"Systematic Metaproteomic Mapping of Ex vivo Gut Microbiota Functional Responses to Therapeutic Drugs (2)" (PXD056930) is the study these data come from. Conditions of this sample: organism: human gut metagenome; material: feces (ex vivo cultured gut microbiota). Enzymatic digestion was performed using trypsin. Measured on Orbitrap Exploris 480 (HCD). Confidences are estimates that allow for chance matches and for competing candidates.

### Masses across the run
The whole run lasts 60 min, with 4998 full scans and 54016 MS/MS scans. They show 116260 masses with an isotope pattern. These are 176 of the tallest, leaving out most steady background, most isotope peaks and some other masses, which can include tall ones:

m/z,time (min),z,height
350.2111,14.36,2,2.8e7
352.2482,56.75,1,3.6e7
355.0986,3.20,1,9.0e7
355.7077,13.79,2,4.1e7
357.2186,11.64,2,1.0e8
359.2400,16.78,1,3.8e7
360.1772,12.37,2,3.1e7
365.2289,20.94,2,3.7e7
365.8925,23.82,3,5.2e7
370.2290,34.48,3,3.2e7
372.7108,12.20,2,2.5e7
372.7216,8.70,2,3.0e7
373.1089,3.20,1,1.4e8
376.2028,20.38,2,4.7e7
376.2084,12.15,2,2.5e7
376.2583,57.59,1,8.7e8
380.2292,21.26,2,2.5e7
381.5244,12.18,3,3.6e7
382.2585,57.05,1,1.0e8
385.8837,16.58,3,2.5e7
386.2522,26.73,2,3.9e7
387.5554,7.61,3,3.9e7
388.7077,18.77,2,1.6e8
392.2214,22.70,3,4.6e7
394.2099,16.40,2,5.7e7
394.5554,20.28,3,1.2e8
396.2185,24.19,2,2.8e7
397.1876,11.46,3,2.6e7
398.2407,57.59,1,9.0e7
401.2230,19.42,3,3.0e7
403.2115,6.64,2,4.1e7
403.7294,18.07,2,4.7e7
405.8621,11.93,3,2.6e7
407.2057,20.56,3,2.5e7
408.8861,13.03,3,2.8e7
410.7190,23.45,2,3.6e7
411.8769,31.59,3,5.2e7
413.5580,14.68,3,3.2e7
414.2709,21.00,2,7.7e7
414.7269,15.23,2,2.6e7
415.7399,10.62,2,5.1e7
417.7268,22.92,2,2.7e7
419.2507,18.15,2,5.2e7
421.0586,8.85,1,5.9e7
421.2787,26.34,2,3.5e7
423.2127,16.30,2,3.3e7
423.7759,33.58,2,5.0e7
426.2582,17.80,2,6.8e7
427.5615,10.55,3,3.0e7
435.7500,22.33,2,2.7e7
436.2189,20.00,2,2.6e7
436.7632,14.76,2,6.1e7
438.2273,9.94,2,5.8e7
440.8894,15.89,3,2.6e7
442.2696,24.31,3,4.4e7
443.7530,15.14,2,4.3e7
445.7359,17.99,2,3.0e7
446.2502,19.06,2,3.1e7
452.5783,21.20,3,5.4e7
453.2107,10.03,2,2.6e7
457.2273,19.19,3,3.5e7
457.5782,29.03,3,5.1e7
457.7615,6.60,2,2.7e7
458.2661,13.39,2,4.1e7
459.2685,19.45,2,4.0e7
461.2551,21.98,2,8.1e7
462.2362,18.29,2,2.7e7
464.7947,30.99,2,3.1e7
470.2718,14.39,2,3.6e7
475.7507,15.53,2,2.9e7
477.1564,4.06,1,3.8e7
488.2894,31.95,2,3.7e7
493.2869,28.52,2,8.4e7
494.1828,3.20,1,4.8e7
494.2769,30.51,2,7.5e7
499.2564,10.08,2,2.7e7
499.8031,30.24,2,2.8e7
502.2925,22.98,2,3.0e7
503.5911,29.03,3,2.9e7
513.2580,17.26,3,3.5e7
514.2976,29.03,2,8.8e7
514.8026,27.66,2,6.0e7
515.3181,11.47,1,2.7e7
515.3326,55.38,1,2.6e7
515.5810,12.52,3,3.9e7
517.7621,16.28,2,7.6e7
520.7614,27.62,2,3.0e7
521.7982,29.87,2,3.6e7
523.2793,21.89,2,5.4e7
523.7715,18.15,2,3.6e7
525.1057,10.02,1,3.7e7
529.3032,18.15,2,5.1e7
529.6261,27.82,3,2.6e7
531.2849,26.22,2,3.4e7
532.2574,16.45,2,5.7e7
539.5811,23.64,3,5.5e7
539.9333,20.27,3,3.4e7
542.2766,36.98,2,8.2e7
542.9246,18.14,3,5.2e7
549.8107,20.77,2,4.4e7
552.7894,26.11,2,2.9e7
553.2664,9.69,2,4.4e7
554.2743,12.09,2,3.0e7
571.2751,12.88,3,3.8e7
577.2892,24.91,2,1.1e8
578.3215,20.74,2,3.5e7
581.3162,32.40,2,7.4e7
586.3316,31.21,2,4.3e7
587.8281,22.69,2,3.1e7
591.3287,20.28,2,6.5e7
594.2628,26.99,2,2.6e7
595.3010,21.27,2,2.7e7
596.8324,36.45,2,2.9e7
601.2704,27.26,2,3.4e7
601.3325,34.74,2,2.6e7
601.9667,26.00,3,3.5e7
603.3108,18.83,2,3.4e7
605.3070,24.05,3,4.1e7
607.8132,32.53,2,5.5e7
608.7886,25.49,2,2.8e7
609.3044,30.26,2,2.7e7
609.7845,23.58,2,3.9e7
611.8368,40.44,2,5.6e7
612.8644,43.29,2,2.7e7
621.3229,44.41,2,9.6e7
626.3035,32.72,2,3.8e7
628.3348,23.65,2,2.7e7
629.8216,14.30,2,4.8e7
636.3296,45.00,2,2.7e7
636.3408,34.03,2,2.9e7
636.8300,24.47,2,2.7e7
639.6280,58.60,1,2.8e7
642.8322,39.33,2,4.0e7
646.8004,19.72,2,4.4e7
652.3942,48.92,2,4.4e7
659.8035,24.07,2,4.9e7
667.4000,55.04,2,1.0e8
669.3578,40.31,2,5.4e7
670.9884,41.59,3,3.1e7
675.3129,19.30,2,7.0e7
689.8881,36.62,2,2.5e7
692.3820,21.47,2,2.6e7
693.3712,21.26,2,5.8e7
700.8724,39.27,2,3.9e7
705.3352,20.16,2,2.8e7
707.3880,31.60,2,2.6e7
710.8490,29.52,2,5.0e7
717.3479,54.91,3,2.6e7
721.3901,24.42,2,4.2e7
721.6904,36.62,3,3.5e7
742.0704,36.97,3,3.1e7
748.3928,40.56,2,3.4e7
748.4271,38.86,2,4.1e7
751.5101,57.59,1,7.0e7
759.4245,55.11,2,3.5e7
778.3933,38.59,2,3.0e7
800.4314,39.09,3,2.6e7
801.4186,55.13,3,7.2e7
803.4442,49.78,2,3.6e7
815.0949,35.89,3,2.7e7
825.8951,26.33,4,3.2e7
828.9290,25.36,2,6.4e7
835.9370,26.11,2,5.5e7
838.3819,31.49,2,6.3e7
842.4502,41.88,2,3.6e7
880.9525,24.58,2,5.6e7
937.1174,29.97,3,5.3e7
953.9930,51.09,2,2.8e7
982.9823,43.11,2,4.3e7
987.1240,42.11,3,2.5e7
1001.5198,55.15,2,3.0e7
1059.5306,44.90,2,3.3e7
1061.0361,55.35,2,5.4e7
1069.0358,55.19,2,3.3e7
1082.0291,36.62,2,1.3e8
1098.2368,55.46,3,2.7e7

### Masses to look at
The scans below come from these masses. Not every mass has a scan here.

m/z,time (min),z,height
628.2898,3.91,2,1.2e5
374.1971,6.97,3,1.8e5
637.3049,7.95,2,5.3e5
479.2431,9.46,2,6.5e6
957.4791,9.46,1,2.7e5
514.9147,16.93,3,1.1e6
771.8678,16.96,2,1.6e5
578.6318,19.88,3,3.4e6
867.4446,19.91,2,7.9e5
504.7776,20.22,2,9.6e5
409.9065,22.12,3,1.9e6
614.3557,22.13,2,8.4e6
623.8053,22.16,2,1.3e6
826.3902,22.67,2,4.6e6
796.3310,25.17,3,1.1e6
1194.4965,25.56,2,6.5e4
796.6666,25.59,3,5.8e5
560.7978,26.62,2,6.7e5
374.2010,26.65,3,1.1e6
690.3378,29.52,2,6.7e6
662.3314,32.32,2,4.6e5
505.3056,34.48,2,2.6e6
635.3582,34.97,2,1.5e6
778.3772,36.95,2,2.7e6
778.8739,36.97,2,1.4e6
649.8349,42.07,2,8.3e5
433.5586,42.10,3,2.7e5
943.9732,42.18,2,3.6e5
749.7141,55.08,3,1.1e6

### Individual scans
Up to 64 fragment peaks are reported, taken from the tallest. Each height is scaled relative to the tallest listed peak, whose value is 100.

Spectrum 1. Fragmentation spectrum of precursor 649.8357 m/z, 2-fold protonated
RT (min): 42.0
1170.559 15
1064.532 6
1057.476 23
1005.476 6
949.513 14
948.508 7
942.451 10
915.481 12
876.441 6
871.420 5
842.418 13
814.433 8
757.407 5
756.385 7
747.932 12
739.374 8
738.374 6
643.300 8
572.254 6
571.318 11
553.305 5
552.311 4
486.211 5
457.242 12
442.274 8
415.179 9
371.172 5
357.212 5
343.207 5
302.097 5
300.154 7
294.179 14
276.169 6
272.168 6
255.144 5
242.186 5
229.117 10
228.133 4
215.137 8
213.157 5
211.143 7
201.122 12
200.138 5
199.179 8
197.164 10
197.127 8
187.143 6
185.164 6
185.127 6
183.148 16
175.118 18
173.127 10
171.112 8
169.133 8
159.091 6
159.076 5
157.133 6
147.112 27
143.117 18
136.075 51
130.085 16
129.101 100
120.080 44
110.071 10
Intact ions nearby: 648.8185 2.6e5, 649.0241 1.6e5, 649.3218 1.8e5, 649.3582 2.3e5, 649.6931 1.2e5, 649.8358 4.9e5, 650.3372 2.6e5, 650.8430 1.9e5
What each peak is:
| m/z | ion |
|---|---|
| 129.101 | y1-H2O |
| 136.075 | imm(Y) |
| 120.080 | imm(F) |
| 147.112 | y1 |
| 1057.476 | y9 |
| 130.085 | y1-NH3 |
| 1170.559 | y10 |
| 294.179 | y2 |
| 842.418 | b8 |
| 457.242 | y3 |
| 942.451 | y8 |
| 415.179 | internal-LDAD |
| 643.300 | y5 |
| 756.385 | y6 |
| 300.154 | internal-LDA |
| 1005.476 | b9 |
| 738.374 | y6-H2O |
| 276.169 | y2-H2O |
| 242.186 | b2 |
| 871.420 | y7 |
| 302.097 | internal-DAD |
| 357.212 | b3 |
Peptide: KLDADIADYFK
Reliability: 0.99
Could also be: none

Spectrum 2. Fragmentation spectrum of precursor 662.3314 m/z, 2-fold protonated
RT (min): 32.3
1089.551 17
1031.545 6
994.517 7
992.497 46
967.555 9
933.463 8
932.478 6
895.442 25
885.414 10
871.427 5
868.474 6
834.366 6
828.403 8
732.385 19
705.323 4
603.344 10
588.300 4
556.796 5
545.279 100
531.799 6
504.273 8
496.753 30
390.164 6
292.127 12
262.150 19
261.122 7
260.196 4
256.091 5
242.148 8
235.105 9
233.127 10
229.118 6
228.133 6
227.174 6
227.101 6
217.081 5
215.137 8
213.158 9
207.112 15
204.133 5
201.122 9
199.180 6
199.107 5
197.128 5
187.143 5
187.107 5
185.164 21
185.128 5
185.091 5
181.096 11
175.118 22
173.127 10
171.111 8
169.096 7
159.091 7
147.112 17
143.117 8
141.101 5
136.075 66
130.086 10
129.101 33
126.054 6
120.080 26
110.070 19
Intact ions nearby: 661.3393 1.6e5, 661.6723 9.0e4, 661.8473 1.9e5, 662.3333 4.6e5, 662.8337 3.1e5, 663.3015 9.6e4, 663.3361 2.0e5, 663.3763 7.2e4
What each peak is:
| m/z | ion |
|---|---|
| 545.279 | y9++ |
| 136.075 | imm(Y) |
| 992.497 | y8 |
| 496.753 | y8++ |
| 895.442 | y7 |
| 175.118 | y1 |
| 185.164 | internal-VI-CO |
| 732.385 | y6 |
| 262.150 | y2 |
| 1089.551 | y9 |
| 207.112 | a2 |
| 233.127 | internal-PY-CO |
| 603.344 | y5 |
| 235.105 | b2 |
| 201.122 | internal-EV-CO |
| 213.158 | internal-VI |
| 504.273 | y4 |
| 933.463 | b8 |
| 261.122 | internal-PY |
| 169.096 | internal-AP |
| 229.118 | internal-EV |
| 390.164 | internal-PYE |
| 141.101 | internal-AP-CO |
| 217.081 | internal-ES |
Peptide: YAPPYEVIESR
Reliability: 0.99
Could also be: none

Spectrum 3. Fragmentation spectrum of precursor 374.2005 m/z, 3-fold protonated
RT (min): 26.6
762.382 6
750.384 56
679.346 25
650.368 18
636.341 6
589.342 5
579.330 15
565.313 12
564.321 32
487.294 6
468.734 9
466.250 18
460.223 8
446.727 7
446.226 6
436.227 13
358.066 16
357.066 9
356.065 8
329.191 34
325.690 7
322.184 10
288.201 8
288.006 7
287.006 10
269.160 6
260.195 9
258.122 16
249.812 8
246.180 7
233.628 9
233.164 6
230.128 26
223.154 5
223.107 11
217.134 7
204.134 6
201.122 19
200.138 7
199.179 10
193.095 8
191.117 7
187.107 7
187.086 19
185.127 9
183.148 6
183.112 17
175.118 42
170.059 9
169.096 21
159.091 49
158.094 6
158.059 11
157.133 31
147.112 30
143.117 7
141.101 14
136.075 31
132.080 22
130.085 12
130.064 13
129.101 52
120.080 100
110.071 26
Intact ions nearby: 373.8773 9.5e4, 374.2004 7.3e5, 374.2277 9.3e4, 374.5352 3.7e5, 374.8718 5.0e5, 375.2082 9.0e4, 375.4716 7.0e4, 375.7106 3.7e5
What each peak is:
| m/z | ion |
|---|---|
| 120.080 | imm(F) |
| 750.384 | y6 |
| 159.091 | imm(W) |
| 175.118 | y1 |
| 564.321 | y4 |
| 157.133 | a2 |
| 679.346 | y5 |
| 436.227 | y3 |
| 322.184 | y2 |
| 468.734 | y7++ |
| 185.127 | b2 |
| 460.223 | y7-NH3++ |
| 158.094 | y1-NH3 |
Peptide: LAWADKNFR
Reliability: 0.99
Could also be: none

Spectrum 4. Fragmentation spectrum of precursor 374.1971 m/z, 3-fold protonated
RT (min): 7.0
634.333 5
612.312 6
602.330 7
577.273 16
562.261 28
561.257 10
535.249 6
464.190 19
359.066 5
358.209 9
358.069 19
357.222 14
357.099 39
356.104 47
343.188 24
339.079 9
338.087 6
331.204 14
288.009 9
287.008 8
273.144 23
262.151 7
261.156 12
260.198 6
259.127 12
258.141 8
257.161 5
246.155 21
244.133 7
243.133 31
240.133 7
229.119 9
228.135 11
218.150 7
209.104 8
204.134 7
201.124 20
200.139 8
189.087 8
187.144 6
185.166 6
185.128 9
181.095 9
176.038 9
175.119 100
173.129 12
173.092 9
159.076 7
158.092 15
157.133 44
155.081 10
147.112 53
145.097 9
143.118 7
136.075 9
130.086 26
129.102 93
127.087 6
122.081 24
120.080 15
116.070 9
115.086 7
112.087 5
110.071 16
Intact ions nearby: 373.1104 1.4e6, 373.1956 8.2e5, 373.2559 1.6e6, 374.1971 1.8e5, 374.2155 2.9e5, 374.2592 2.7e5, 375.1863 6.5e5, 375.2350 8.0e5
What each peak is: none made
Peptide: not identified

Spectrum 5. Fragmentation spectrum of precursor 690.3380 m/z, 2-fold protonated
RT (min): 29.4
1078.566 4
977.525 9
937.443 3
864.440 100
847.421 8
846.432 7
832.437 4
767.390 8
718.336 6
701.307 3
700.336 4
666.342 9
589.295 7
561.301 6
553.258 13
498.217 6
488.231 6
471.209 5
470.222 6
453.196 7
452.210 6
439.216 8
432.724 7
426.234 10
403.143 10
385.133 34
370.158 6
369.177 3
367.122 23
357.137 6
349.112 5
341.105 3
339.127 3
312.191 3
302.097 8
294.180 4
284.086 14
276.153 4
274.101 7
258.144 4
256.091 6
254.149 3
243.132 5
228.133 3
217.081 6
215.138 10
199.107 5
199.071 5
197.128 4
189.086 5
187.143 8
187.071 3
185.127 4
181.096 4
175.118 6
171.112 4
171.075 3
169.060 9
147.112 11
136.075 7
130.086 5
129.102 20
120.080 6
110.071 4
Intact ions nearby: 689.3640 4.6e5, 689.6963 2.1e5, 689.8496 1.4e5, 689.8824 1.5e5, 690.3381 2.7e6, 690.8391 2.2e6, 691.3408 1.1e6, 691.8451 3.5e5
What each peak is:
| m/z | ion |
|---|---|
| 864.440 | y7 |
| 385.133 | b4-H2O |
| 129.102 | y1-H2O |
| 284.086 | b3-H2O |
| 553.258 | y4 |
| 147.112 | y1 |
| 403.143 | b4 |
| 215.138 | internal-TL |
| 426.234 | internal-PTLN |
| 977.525 | y8 |
| 169.060 | b2-H2O |
| 666.342 | y5 |
| 187.143 | internal-TL-CO |
| 847.421 | y7-NH3 |
| 439.216 | y3 |
| 767.390 | y6 |
| 302.097 | b3 |
| 589.295 | internal-PTLNY |
| 846.432 | y7-H2O |
| 136.075 | imm(Y) |
| 274.101 | a3 |
| 432.724 | y7++ |
| 217.081 | internal-DT |
| 718.336 | internal-PTLNYE |
| 498.217 | b5-H2O |
| 189.086 | internal-DT-CO |
| 130.086 | y1-NH3 |
| 199.071 | internal-DT-H2O |
| 199.107 | internal-PT |
| 258.144 | y2-H2O |
| 197.128 | internal-TL-H2O |
| 171.112 | internal-PT-CO |
| 181.096 | internal-PT-H2O |
| 276.153 | y2 |
| 1078.566 | y9 |
| 294.180 | internal-TLP-H2O |
| 187.071 | b2 |
| 228.133 | internal-LN |
| 312.191 | internal-TLP |
Peptide: EGDTLPTLNYEK
Reliability: 0.99
Could also be: none

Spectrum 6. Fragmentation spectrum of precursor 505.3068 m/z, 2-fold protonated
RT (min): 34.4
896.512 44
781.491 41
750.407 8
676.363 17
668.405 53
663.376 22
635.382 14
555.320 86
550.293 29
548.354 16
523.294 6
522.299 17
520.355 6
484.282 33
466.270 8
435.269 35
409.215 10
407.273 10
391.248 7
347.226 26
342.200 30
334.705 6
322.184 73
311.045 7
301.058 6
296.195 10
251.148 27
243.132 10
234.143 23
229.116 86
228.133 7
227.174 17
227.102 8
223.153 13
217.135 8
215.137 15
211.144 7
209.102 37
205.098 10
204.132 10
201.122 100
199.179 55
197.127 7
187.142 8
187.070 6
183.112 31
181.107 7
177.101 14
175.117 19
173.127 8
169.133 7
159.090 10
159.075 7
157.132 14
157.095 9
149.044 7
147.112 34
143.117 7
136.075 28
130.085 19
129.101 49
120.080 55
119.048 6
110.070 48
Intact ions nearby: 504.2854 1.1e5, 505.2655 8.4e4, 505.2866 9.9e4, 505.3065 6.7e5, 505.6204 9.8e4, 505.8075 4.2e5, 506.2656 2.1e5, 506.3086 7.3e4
What each peak is:
| m/z | ion |
|---|---|
| 322.184 | b3 |
| 129.101 | y1-H2O |
| 110.070 | imm(H) |
| 896.512 | y8 |
| 435.269 | b4 |
| 147.112 | y1 |
| 251.148 | b2 |
| 347.226 | y3 |
| 663.376 | b6 |
| 130.085 | y1-NH3 |
| 548.354 | b5 |
| 635.382 | a6 |
| 223.153 | a2 |
| 407.273 | a4 |
| 750.407 | b7 |
| 520.355 | a5 |
Peptide: IHALIDSLK
Reliability: 0.95
Could also be: none
Looks chimeric with: IDILIGTHK (2+, m/z 505.31): b2 229.116, b3 342.200, y5 555.320, y6 668.405, y7 781.491

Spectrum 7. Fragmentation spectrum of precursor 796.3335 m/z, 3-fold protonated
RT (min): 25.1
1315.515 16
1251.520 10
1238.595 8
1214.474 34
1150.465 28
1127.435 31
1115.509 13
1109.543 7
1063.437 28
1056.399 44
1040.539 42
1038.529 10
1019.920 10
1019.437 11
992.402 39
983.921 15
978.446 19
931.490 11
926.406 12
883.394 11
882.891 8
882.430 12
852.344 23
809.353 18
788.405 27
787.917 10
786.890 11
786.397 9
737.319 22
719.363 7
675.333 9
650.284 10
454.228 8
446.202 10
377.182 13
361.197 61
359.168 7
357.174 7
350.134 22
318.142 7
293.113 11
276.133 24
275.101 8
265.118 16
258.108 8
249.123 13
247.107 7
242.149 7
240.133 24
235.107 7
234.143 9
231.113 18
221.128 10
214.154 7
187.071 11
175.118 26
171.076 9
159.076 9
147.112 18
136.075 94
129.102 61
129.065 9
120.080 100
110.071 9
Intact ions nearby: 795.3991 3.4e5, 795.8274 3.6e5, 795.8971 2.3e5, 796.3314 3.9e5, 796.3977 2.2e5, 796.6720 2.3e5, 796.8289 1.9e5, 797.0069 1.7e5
What each peak is:
| m/z | ion |
|---|---|
| 120.080 | imm(F) |
| 136.075 | imm(Y) |
| 992.402 | b19++ |
| 175.118 | y1 |
| 350.134 | b3 |
| 978.446 | y10 |
| 809.353 | y16++ |
| 983.921 | y19++ |
| 1115.509 | y11 |
| 926.406 | y18++ |
| 1019.437 | y20++ |
| 187.071 | b2 |
| 883.394 | y17++ M+1 |
| 159.076 | a2 |
| 110.071 | imm(H) |
| 882.891 | y17++ |
| 719.363 | y7 |
Peptide: ADYADSFTENGTHGSDSVESAAR
Reliability: 0.90
Could also be: none

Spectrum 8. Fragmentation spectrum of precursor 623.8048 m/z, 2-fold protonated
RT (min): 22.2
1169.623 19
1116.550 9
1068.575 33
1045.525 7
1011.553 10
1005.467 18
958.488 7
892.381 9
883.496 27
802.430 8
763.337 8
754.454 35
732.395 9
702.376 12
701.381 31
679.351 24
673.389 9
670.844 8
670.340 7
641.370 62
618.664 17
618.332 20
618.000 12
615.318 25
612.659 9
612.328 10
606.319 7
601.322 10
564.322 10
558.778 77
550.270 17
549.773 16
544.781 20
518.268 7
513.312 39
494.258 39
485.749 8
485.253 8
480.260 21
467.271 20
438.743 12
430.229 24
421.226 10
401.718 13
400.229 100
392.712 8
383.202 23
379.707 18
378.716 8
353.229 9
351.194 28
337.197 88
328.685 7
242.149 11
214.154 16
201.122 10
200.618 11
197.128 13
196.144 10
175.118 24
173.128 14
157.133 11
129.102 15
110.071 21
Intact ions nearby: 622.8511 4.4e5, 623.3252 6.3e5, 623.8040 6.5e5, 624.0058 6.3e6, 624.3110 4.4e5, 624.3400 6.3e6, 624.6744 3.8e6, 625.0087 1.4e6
What each peak is:
| m/z | ion |
|---|---|
| 175.118 | y1 |
| 1005.467 | y8 |
| 214.154 | a2 |
| 242.149 | b2 |
| 612.328 | b5 |
| 892.381 | y7 |
| 763.337 | y6 |
Peptide: QILEQEEMAR
Reliability: 0.65
Could also be: none

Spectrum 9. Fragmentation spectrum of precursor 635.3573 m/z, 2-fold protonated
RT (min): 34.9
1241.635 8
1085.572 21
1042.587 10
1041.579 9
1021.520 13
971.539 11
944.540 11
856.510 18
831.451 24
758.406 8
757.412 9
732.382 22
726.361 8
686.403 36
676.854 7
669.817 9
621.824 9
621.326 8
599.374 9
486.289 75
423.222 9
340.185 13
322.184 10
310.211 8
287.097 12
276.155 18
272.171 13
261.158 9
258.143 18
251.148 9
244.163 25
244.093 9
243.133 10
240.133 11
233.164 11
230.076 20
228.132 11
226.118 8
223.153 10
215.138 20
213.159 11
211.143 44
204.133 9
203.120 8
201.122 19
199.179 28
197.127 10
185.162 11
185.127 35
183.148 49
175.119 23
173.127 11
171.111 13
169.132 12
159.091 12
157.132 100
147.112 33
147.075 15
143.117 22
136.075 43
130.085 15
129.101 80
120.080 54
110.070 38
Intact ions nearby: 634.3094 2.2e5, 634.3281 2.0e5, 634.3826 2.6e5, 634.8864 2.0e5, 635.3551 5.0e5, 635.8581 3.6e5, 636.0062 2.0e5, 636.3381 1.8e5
What each peak is:
| m/z | ion |
|---|---|
| 157.132 | a2 |
| 129.101 | y1-H2O |
| 486.289 | y4 |
| 686.403 | y6 |
| 185.127 | b2 |
| 147.112 | y1 |
| 1085.572 | y10 |
| 276.155 | y2 |
| 856.510 | y8 |
| 258.143 | y2-H2O |
| 130.085 | y1-NH3 |
| 340.185 | internal-PIE |
| 287.097 | internal-NDG |
| 971.539 | y9 |
| 599.374 | y5 |
Peptide: AINDGISLPIEK
Reliability: 0.99
Could also be: none

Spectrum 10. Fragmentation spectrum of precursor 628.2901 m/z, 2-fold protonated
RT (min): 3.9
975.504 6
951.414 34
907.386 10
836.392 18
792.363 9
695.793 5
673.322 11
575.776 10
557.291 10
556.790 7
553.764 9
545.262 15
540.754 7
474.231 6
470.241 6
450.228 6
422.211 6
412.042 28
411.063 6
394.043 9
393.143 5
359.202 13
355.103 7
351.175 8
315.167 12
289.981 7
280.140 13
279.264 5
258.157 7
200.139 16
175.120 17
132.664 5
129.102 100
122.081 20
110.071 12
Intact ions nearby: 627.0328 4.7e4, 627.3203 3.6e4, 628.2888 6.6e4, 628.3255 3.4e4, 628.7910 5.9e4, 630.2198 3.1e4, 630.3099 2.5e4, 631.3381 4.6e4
What each peak is: none made
Peptide: none found

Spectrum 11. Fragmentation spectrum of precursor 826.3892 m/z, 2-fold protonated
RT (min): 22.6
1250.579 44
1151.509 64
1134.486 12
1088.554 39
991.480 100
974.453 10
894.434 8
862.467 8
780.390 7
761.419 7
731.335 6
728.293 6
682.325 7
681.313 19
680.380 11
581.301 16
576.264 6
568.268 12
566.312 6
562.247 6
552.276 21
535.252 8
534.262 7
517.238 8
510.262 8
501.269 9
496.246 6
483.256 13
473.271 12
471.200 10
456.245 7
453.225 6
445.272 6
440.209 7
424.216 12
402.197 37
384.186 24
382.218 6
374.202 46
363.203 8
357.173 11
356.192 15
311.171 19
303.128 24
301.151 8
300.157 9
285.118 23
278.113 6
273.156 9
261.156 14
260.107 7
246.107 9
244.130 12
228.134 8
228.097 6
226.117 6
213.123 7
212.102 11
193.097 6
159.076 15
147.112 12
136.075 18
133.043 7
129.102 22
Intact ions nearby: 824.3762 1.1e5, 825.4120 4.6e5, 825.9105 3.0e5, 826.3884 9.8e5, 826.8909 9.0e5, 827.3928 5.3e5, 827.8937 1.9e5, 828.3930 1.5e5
What each peak is:
| m/z | ion |
|---|---|
| 991.480 | y8 |
| 1151.509 | y9 |
| 374.202 | a5 |
| 1250.579 | y10 |
| 402.197 | b5 |
| 303.128 | b4 |
| 384.186 | b5-H2O |
| 285.118 | b4-H2O |
| 129.102 | y1-H2O |
| 552.276 | y4 |
| 681.313 | y5 |
| 311.171 | internal-PNV |
| 136.075 | imm(Y) |
| 159.076 | b2 |
| 261.156 | y2 |
| 483.256 | b6-H2O |
| 473.271 | a6 |
| 568.268 | internal-PNVEQ |
| 1134.486 | y9-NH3 |
| 244.130 | y2-NH3 |
| 424.216 | y3 |
| 147.112 | y1 |
| 357.173 | internal-VEQ |
| 212.102 | internal-PN |
| 974.453 | y8-NH3 |
| 471.200 | internal-VC[Carbamidomethyl]PN |
| 501.269 | b6 |
| 246.107 | b3 |
| 535.252 | y4-NH3 |
| 301.151 | internal-GSGV |
| 894.434 | y7 |
| 260.107 | internal-VC[Carbamidomethyl] |
| 440.209 | internal-PNVE |
| 780.390 | y6 |
| 534.262 | y4-H2O |
| 133.043 | imm(C(cam)) |
| 496.246 | y8++ |
| 576.264 | y9++ |
| 731.335 | internal-PNVEQY |
| 228.097 | b3-H2O |
| 278.113 | internal-YN |
Peptide: TGSGVVC[Carbamidomethyl]PNVEQYNK
Reliability: 0.99
Could also be: none

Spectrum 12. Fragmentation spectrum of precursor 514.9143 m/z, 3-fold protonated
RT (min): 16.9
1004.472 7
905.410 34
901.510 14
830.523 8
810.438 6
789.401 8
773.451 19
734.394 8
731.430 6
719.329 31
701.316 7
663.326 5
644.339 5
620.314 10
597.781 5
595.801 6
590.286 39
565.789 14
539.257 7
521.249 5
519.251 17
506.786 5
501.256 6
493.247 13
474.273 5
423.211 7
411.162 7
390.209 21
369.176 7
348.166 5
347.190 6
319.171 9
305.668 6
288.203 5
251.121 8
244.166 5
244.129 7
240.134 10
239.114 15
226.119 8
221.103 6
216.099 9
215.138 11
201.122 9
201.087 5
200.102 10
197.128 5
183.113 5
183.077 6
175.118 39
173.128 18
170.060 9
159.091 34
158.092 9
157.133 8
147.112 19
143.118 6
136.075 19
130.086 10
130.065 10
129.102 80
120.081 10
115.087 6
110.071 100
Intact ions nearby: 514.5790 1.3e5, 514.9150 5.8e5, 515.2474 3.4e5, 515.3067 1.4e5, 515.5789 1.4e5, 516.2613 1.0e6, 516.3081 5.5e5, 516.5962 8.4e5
What each peak is:
| m/z | ion |
|---|---|
| 110.071 | imm(H) |
| 590.286 | y6 |
| 175.118 | y1 |
| 159.091 | imm(W) |
| 905.410 | y8 |
| 719.329 | y7 |
| 390.209 | y4 |
| 519.251 | y5 |
| 239.114 | b2 |
| 620.314 | b6-H2O |
| 158.092 | y1-NH3 |
| 216.099 | internal-AGS |
| 319.171 | y3 |
| 251.121 | y5-H2O++ |
| 539.257 | b5 |
| 1004.472 | y9 |
| 244.129 | internal-DK |
| 701.316 | y7-H2O |
| 411.162 | b4 |
| 221.103 | b2-H2O |
| 183.077 | internal-EA-H2O |
| 521.249 | b5-H2O |
| 201.087 | internal-EA |
Peptide: HTGDKVWEAEAGSR
Reliability: 0.99
Could also be: none

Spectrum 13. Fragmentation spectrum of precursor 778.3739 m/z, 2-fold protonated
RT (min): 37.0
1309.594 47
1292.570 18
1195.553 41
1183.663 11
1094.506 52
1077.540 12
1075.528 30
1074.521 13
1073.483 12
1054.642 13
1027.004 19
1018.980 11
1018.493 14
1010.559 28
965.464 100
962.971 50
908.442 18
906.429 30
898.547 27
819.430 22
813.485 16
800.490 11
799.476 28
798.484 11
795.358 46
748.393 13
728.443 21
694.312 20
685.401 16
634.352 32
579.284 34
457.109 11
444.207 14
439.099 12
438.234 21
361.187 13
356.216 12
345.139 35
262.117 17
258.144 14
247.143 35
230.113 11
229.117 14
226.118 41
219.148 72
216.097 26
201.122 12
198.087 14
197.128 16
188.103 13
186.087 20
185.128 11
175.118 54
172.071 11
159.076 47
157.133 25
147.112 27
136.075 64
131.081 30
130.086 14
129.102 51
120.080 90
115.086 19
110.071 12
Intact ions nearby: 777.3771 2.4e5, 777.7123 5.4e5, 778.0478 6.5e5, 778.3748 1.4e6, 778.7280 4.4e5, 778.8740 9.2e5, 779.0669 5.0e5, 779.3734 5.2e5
What each peak is:
| m/z | ion |
|---|---|
| 965.464 | y8 |
| 120.080 | imm(F) |
| 219.148 | a2 |
| 175.118 | y1 |
| 1094.506 | y9 |
| 1309.594 | y11 |
| 795.358 | y6 |
| 1195.553 | y10 |
| 345.139 | internal-NTE |
| 247.143 | b2 |
| 579.284 | y4 |
| 694.312 | y5 |
| 908.442 | y7 |
| 1292.570 | y11-NH3 |
| 361.187 | b3 |
Peptide: VFNTEGLTDQFER
Reliability: 0.99
Could also be: none

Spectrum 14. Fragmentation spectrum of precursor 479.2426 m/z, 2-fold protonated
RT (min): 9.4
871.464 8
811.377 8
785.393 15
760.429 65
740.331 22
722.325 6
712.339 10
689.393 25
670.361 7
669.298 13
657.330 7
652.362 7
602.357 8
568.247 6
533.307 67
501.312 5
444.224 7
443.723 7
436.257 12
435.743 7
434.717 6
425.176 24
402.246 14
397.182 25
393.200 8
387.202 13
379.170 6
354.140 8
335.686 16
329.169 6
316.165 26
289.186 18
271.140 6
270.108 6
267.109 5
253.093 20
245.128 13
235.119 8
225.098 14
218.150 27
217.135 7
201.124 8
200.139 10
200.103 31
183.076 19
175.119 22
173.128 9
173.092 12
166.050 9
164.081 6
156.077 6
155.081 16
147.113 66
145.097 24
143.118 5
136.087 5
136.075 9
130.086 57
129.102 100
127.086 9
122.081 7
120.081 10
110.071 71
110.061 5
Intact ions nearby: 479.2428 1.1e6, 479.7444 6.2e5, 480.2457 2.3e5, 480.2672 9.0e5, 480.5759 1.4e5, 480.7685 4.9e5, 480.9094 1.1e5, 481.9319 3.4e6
What each peak is:
| m/z | ion |
|---|---|
| 129.102 | y1-H2O |
| 110.071 | imm(H) |
| 533.307 | y5 |
| 147.113 | y1 |
| 130.086 | y1-NH3 |
| 218.150 | y2 |
| 316.165 | internal-PFA |
| 397.182 | b8-H2O++ |
| 425.176 | b4 |
| 145.097 | a2 |
| 740.331 | b7 |
| 253.093 | internal-DH |
| 289.186 | y3 |
| 335.686 | y6++ |
| 155.081 | b2-H2O |
| 785.393 | y7 |
| 225.098 | internal-DH-CO |
| 669.298 | b6 |
| 245.128 | internal-PF |
| 387.202 | internal-PFAA |
| 436.257 | y4 |
| 173.092 | b2 |
| 712.339 | a7 |
| 200.139 | y2-H2O |
| 120.081 | imm(F) |
| 354.140 | internal-TDH |
| 811.377 | b8 |
| 393.200 | y7++ |
| 235.119 | internal-HP |
| 201.124 | y2-NH3 |
| 217.135 | internal-PF-CO |
| 444.224 | y8++ M+1 |
| 670.361 | y6 |
| 443.723 | y8++ |
| 270.108 | b3-H2O |
| 434.717 | y8-H2O++ |
| 722.325 | b7-H2O |
Peptide: ATDHPFAAK
Reliability: 0.99
Could also be: none

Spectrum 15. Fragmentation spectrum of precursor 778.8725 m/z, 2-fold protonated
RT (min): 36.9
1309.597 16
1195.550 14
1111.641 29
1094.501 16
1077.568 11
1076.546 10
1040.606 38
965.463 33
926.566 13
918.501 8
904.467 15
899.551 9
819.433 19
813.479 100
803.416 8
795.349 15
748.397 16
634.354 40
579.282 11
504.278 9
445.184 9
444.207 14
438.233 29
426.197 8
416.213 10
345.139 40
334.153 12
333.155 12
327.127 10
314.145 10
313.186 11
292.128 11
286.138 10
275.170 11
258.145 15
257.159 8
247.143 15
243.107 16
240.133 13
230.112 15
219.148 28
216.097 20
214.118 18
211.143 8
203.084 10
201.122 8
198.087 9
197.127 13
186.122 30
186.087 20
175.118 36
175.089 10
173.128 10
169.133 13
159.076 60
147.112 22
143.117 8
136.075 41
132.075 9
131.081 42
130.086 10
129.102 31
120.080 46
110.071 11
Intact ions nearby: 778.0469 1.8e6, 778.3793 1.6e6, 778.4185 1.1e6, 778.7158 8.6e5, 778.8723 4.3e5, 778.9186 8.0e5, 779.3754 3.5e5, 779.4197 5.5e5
What each peak is:
| m/z | ion |
|---|---|
| 120.080 | imm(F) |
| 175.118 | y1 |
| 965.463 | y8 |
| 219.148 | a2 |
| 1309.597 | y11 |
| 1094.501 | y9 |
| 247.143 | b2 |
| 795.349 | y6 |
| 1195.550 | y10 |
| 579.282 | y4 |
Peptide: VFNTEGLTDQFER picked at isotope +1
Reliability: 0.99
Could also be: none

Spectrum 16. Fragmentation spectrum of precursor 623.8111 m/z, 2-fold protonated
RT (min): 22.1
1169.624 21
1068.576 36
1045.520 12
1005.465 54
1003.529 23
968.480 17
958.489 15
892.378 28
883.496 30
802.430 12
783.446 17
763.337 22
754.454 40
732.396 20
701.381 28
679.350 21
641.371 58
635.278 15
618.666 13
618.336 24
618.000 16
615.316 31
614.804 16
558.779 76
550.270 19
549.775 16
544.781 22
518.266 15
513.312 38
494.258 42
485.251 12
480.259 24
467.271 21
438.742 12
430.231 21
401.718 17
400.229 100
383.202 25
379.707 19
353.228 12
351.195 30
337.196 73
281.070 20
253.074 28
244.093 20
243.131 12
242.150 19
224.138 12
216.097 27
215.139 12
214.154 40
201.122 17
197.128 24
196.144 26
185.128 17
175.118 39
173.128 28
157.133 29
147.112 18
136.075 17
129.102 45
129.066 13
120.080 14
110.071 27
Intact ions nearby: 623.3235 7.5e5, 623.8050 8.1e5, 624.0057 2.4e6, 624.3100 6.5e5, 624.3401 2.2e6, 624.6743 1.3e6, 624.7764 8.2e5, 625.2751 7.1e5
What each peak is:
| m/z | ion |
|---|---|
| 1005.465 | y8 |
| 214.154 | a2 |
| 175.118 | y1 |
| 892.378 | y7 |
| 763.337 | y6 |
| 242.150 | b2 |
| 614.804 | p-H2O++ |
| 635.278 | y5 |
| 224.138 | b2-H2O |
Peptide: QILEQEEMAR
Reliability: 0.85
Could also be: none

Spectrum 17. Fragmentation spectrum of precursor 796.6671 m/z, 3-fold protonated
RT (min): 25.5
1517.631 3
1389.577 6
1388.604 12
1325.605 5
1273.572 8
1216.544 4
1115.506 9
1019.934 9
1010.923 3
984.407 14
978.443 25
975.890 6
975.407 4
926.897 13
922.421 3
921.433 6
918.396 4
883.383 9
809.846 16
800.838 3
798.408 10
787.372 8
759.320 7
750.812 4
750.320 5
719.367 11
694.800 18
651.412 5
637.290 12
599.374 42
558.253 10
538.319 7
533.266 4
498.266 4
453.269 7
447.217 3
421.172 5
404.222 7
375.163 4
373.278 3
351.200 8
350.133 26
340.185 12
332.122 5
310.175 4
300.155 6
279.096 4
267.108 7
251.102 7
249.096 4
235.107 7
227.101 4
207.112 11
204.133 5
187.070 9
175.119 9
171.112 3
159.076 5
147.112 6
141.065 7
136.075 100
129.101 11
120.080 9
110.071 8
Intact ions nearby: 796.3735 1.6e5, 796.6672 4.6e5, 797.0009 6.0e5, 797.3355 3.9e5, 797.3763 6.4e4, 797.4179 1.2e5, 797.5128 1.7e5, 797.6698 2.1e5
Relative to scan 7, the neutral mass is about 1.00 Da heavier. Shared peaks include scan 7's b2, b3, y1, y7, y10 and y11. Moved by the same mass, divided by the ion's charge: that scan's y16++ to 809.846, y17++ to 883.383, y18++ to 926.897, y19++ to 984.407, y20++ to 1019.934.
What each peak is:
| m/z | ion |
|---|---|
| 136.075 | imm(Y) |
| 350.133 | b3 |
| 978.443 | y10 |
| 694.800 | y14++ |
| 809.846 | y16++ |
| 984.407 | y19++ |
| 926.897 | y18++ |
| 1388.604 | y14 |
| 637.290 | y13++ |
| 207.112 | internal-YA-CO |
| 719.367 | y7 |
| 558.253 | y11++ |
| 175.119 | y1 |
| 120.080 | imm(F) |
| 1019.934 | y20++ |
| 883.383 | y17++ |
| 187.070 | b2 |
| 1115.506 | y11 |
| 110.071 | imm(H) |
| 1273.572 | y13 |
| 235.107 | internal-YA |
| 404.222 | y4 |
| 759.320 | y15++ |
| 251.102 | internal-DY-CO |
| 921.433 | y9 |
| 975.890 | y19-NH3++ |
| 159.076 | a2 |
| 750.320 | y15-H2O++ |
| 421.172 | b4 |
| 332.122 | b3-H2O |
| 975.407 | y19-H2O++ |
| 279.096 | internal-DY |
| 750.812 | y15-NH3++ |
| 533.266 | y5 |
| 918.396 | y18-NH3++ |
| 1216.544 | y12 |
| 1010.923 | y20-H2O++ |
| 800.838 | y16-H2O++ |
| 1517.631 | y15 |
Peptide: ADYADSFTEN[Deamidated]GTHGSDSVESAAR
Reliability: 0.99
Could also be: none

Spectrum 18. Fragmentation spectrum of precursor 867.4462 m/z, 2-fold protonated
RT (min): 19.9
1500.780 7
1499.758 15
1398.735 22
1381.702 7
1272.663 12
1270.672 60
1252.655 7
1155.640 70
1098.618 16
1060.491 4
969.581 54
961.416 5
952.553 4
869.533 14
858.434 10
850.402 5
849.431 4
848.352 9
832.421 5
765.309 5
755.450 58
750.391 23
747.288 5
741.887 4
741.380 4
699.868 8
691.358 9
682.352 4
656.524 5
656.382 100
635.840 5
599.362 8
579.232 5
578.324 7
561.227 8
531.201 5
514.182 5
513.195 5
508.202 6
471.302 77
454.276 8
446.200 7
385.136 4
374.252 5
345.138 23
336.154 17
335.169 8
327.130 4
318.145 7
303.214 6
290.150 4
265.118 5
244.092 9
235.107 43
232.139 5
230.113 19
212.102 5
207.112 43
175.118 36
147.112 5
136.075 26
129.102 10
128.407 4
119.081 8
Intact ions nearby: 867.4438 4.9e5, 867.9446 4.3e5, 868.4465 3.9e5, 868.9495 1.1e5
What each peak is:
| m/z | ion |
|---|---|
| 656.382 | y6 |
| 471.302 | y4 |
| 1155.640 | y11 |
| 1270.672 | y12 |
| 755.450 | y7 |
| 969.581 | y9 |
| 235.107 | b2 |
| 207.112 | a2 |
| 175.118 | y1 |
| 136.075 | imm(Y) |
| 345.138 | internal-TQD |
| 750.391 | y14++ |
| 1398.735 | y13 |
| 230.113 | internal-TQ |
| 336.154 | b3 |
| 1098.618 | y10 |
| 858.434 | p-H2O++ |
| 244.092 | internal-QD |
| 691.358 | y13-NH3++ |
| 599.362 | y5 |
| 561.227 | b5-H2O |
| 699.868 | y13++ |
| 454.276 | y4-NH3 |
| 318.145 | b3-H2O |
| 1381.702 | y13-NH3 |
| 578.324 | y11++ |
| 1252.655 | y12-H2O |
| 446.200 | b4-H2O |
| 303.214 | y2 |
| 508.202 | internal-YTQD |
| 579.232 | b5 |
| 747.288 | b7-H2O |
| 765.309 | b7 |
| 961.416 | b9-H2O |
| 265.118 | internal-YT |
| 635.840 | y12++ |
| 374.252 | y3 |
| 212.102 | internal-TQ-H2O |
| 1060.491 | b10-H2O |
| 741.887 | y14-NH3++ |
| 741.380 | y14-H2O++ |
| 952.553 | y9-NH3 |
| 327.130 | internal-TQD-H2O |
Peptide: AYTQDGETLVGQPAKR
Reliability: 0.99
Could also be: none

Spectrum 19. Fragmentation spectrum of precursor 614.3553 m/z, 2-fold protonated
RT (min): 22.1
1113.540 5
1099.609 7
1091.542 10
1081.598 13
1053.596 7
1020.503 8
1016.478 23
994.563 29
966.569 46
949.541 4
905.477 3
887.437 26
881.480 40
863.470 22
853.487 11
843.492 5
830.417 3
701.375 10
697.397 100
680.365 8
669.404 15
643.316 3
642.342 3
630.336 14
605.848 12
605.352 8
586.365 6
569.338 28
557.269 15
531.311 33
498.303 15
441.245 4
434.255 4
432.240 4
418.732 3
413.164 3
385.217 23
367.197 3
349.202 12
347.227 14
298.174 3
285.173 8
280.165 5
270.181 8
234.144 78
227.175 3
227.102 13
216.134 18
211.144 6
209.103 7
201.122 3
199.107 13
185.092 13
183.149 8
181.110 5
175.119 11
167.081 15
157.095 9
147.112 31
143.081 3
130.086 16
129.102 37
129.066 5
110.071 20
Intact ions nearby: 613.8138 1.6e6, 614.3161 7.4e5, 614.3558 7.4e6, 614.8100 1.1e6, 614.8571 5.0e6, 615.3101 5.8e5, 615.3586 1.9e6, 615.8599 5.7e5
What each peak is:
| m/z | ion |
|---|---|
| 697.397 | b6 |
| 234.144 | y2 |
| 966.569 | a9 |
| 881.480 | b8 |
| 129.102 | y1-H2O |
| 531.311 | y5 |
| 147.112 | y1 |
| 994.563 | b9 |
| 569.338 | b5 |
| 385.217 | b3 |
| 863.470 | b8-H2O |
| 216.134 | y2-H2O |
| 130.086 | y1-NH3 |
| 167.081 | internal-PS-H2O |
| 669.404 | a6 |
| 498.303 | b4 |
| 347.227 | y3 |
| 1081.598 | b10 |
| 185.092 | internal-PS |
| 349.202 | b6++ |
| 605.848 | p-H2O++ M+1 |
| 853.487 | a8 |
| 157.095 | internal-PS-CO |
| 285.173 | b5++ |
| 605.352 | p-H2O++ |
| 680.365 | b6-NH3 |
| 1053.596 | y10-H2O |
| 280.165 | internal-PSI-H2O |
| 843.492 | y8 |
| 432.240 | b8-H2O++ |
| 441.245 | b8++ |
| 434.255 | y4 |
| 642.342 | y6-NH3 |
| 201.122 | internal-SI |
| 298.174 | internal-PSI |
Peptide: RIDIAQPSISK
Reliability: 0.99
Could also be: none

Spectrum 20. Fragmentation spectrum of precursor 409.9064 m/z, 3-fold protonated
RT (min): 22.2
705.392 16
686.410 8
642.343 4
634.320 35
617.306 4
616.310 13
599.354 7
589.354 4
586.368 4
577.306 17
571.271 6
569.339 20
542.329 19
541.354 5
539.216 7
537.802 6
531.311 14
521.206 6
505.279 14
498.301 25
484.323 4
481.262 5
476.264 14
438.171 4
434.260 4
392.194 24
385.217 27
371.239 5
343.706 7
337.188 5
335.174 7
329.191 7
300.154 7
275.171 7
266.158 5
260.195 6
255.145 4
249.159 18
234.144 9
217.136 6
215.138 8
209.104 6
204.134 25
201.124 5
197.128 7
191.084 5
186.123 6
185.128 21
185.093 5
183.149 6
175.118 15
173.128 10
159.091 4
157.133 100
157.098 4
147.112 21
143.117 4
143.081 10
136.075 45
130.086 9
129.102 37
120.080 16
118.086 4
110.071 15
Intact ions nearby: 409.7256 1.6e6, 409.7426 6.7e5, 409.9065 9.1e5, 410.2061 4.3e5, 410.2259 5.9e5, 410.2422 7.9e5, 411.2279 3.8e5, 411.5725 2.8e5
Same neutral mass as scan 19, at another charge and at about the same time. Shared peaks include that scan's b3, b4, b5, y1, y2, y4 and y5.
What each peak is:
| m/z | ion |
|---|---|
| 129.102 | y1-H2O |
| 385.217 | b3 |
| 498.301 | b4 |
| 147.112 | y1 |
| 569.339 | b5 |
| 531.311 | y5 |
| 234.144 | y2 |
| 130.086 | y1-NH3 |
| 266.158 | y5++ |
| 642.343 | y6-NH3 |
| 434.260 | y4 |
Peptide: RIDIAQPSISK
Reliability: 0.99
Could also be: none

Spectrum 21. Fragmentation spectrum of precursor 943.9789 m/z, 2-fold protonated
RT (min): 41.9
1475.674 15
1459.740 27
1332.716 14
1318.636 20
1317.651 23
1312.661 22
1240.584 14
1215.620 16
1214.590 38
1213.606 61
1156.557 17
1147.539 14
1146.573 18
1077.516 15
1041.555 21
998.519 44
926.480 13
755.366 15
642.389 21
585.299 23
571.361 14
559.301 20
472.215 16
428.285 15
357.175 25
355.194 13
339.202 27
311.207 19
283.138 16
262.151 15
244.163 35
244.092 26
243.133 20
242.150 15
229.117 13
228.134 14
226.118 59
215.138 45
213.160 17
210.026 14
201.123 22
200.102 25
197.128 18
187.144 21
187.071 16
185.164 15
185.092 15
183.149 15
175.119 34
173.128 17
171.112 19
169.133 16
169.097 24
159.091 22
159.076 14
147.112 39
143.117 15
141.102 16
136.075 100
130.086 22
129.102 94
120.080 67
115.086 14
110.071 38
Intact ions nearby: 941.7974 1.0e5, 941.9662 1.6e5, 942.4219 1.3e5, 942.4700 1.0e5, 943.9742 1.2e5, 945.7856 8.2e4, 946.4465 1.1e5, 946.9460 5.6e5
What each peak is:
| m/z | ion |
|---|---|
| 120.080 | imm(F) |
| 1213.606 | y12 |
| 175.119 | y1 |
| 1459.740 | y14 |
| 244.092 | b2 |
| 357.175 | b3 |
| 1312.661 | y13 |
| 1041.555 | y10 |
| 642.389 | y6 |
| 262.151 | y2 |
| 571.361 | y5 |
Peptide: ENLAFVGDGINDAPVLSR
Reliability: 0.98
Could also be: none

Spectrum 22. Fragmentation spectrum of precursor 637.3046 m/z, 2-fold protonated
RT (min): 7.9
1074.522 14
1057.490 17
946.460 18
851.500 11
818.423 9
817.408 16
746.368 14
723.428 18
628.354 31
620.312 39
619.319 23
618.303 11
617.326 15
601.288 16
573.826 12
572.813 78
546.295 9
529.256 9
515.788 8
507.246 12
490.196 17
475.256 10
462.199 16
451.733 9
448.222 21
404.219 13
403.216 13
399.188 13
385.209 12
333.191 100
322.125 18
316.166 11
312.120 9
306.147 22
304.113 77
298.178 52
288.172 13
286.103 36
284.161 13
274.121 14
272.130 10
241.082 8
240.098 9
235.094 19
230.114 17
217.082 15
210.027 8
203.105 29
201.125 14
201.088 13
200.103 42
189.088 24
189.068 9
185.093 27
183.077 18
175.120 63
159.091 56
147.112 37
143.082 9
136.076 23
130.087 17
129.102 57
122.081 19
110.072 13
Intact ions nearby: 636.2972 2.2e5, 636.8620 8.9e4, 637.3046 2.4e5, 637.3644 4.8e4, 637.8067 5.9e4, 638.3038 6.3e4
What each peak is:
| m/z | ion |
|---|---|
| 129.102 | y1-H2O |
| 200.103 | b2 |
| 147.112 | y1 |
| 183.077 | b2-NH3 |
| 946.460 | y9 |
| 1057.490 | y10-NH3 |
| 130.087 | y1-NH3 |
| 817.408 | y8 |
| 617.326 | y6 |
| 1074.522 | y10 |
| 746.368 | y7 |
| 404.219 | y3 |
| 475.256 | y4 |
| 546.295 | y5 |
| 529.256 | y5-NH3 |
Peptide: AQQEAEAAAQEK
Reliability: 0.99
Could also be: none

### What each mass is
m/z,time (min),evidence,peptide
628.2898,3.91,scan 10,unknown
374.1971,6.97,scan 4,unknown
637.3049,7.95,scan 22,AQQEAEAAAQEK
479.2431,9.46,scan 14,ATDHPFAAK
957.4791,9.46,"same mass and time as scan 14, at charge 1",ATDHPFAAK
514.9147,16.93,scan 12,HTGDKVWEAEAGSR
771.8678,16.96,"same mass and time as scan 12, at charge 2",HTGDKVWEAEAGSR
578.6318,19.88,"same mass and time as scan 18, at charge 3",AYTQDGETLVGQPAKR
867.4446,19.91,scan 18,AYTQDGETLVGQPAKR
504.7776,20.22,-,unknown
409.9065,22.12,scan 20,RIDIAQPSISK
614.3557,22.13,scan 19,RIDIAQPSISK
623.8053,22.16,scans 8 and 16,QILEQEEMAR
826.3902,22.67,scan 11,TGSGVVC[Carbamidomethyl]PNVEQYNK
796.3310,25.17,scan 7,ADYADSFTENGTHGSDSVESAAR
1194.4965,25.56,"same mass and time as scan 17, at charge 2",ADYADSFTEN[Deamidated]GTHGSDSVESAAR
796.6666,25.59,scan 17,ADYADSFTEN[Deamidated]GTHGSDSVESAAR
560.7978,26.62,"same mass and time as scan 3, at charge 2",LAWADKNFR
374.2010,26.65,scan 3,LAWADKNFR
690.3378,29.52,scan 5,EGDTLPTLNYEK
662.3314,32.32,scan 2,YAPPYEVIESR
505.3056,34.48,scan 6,IHALIDSLK
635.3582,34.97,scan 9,AINDGISLPIEK
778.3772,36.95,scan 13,VFNTEGLTDQFER
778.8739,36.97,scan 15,VFNTEGLTDQFER picked at isotope +1
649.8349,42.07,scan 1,KLDADIADYFK
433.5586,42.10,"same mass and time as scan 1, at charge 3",KLDADIADYFK
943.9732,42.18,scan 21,ENLAFVGDGINDAPVLSR
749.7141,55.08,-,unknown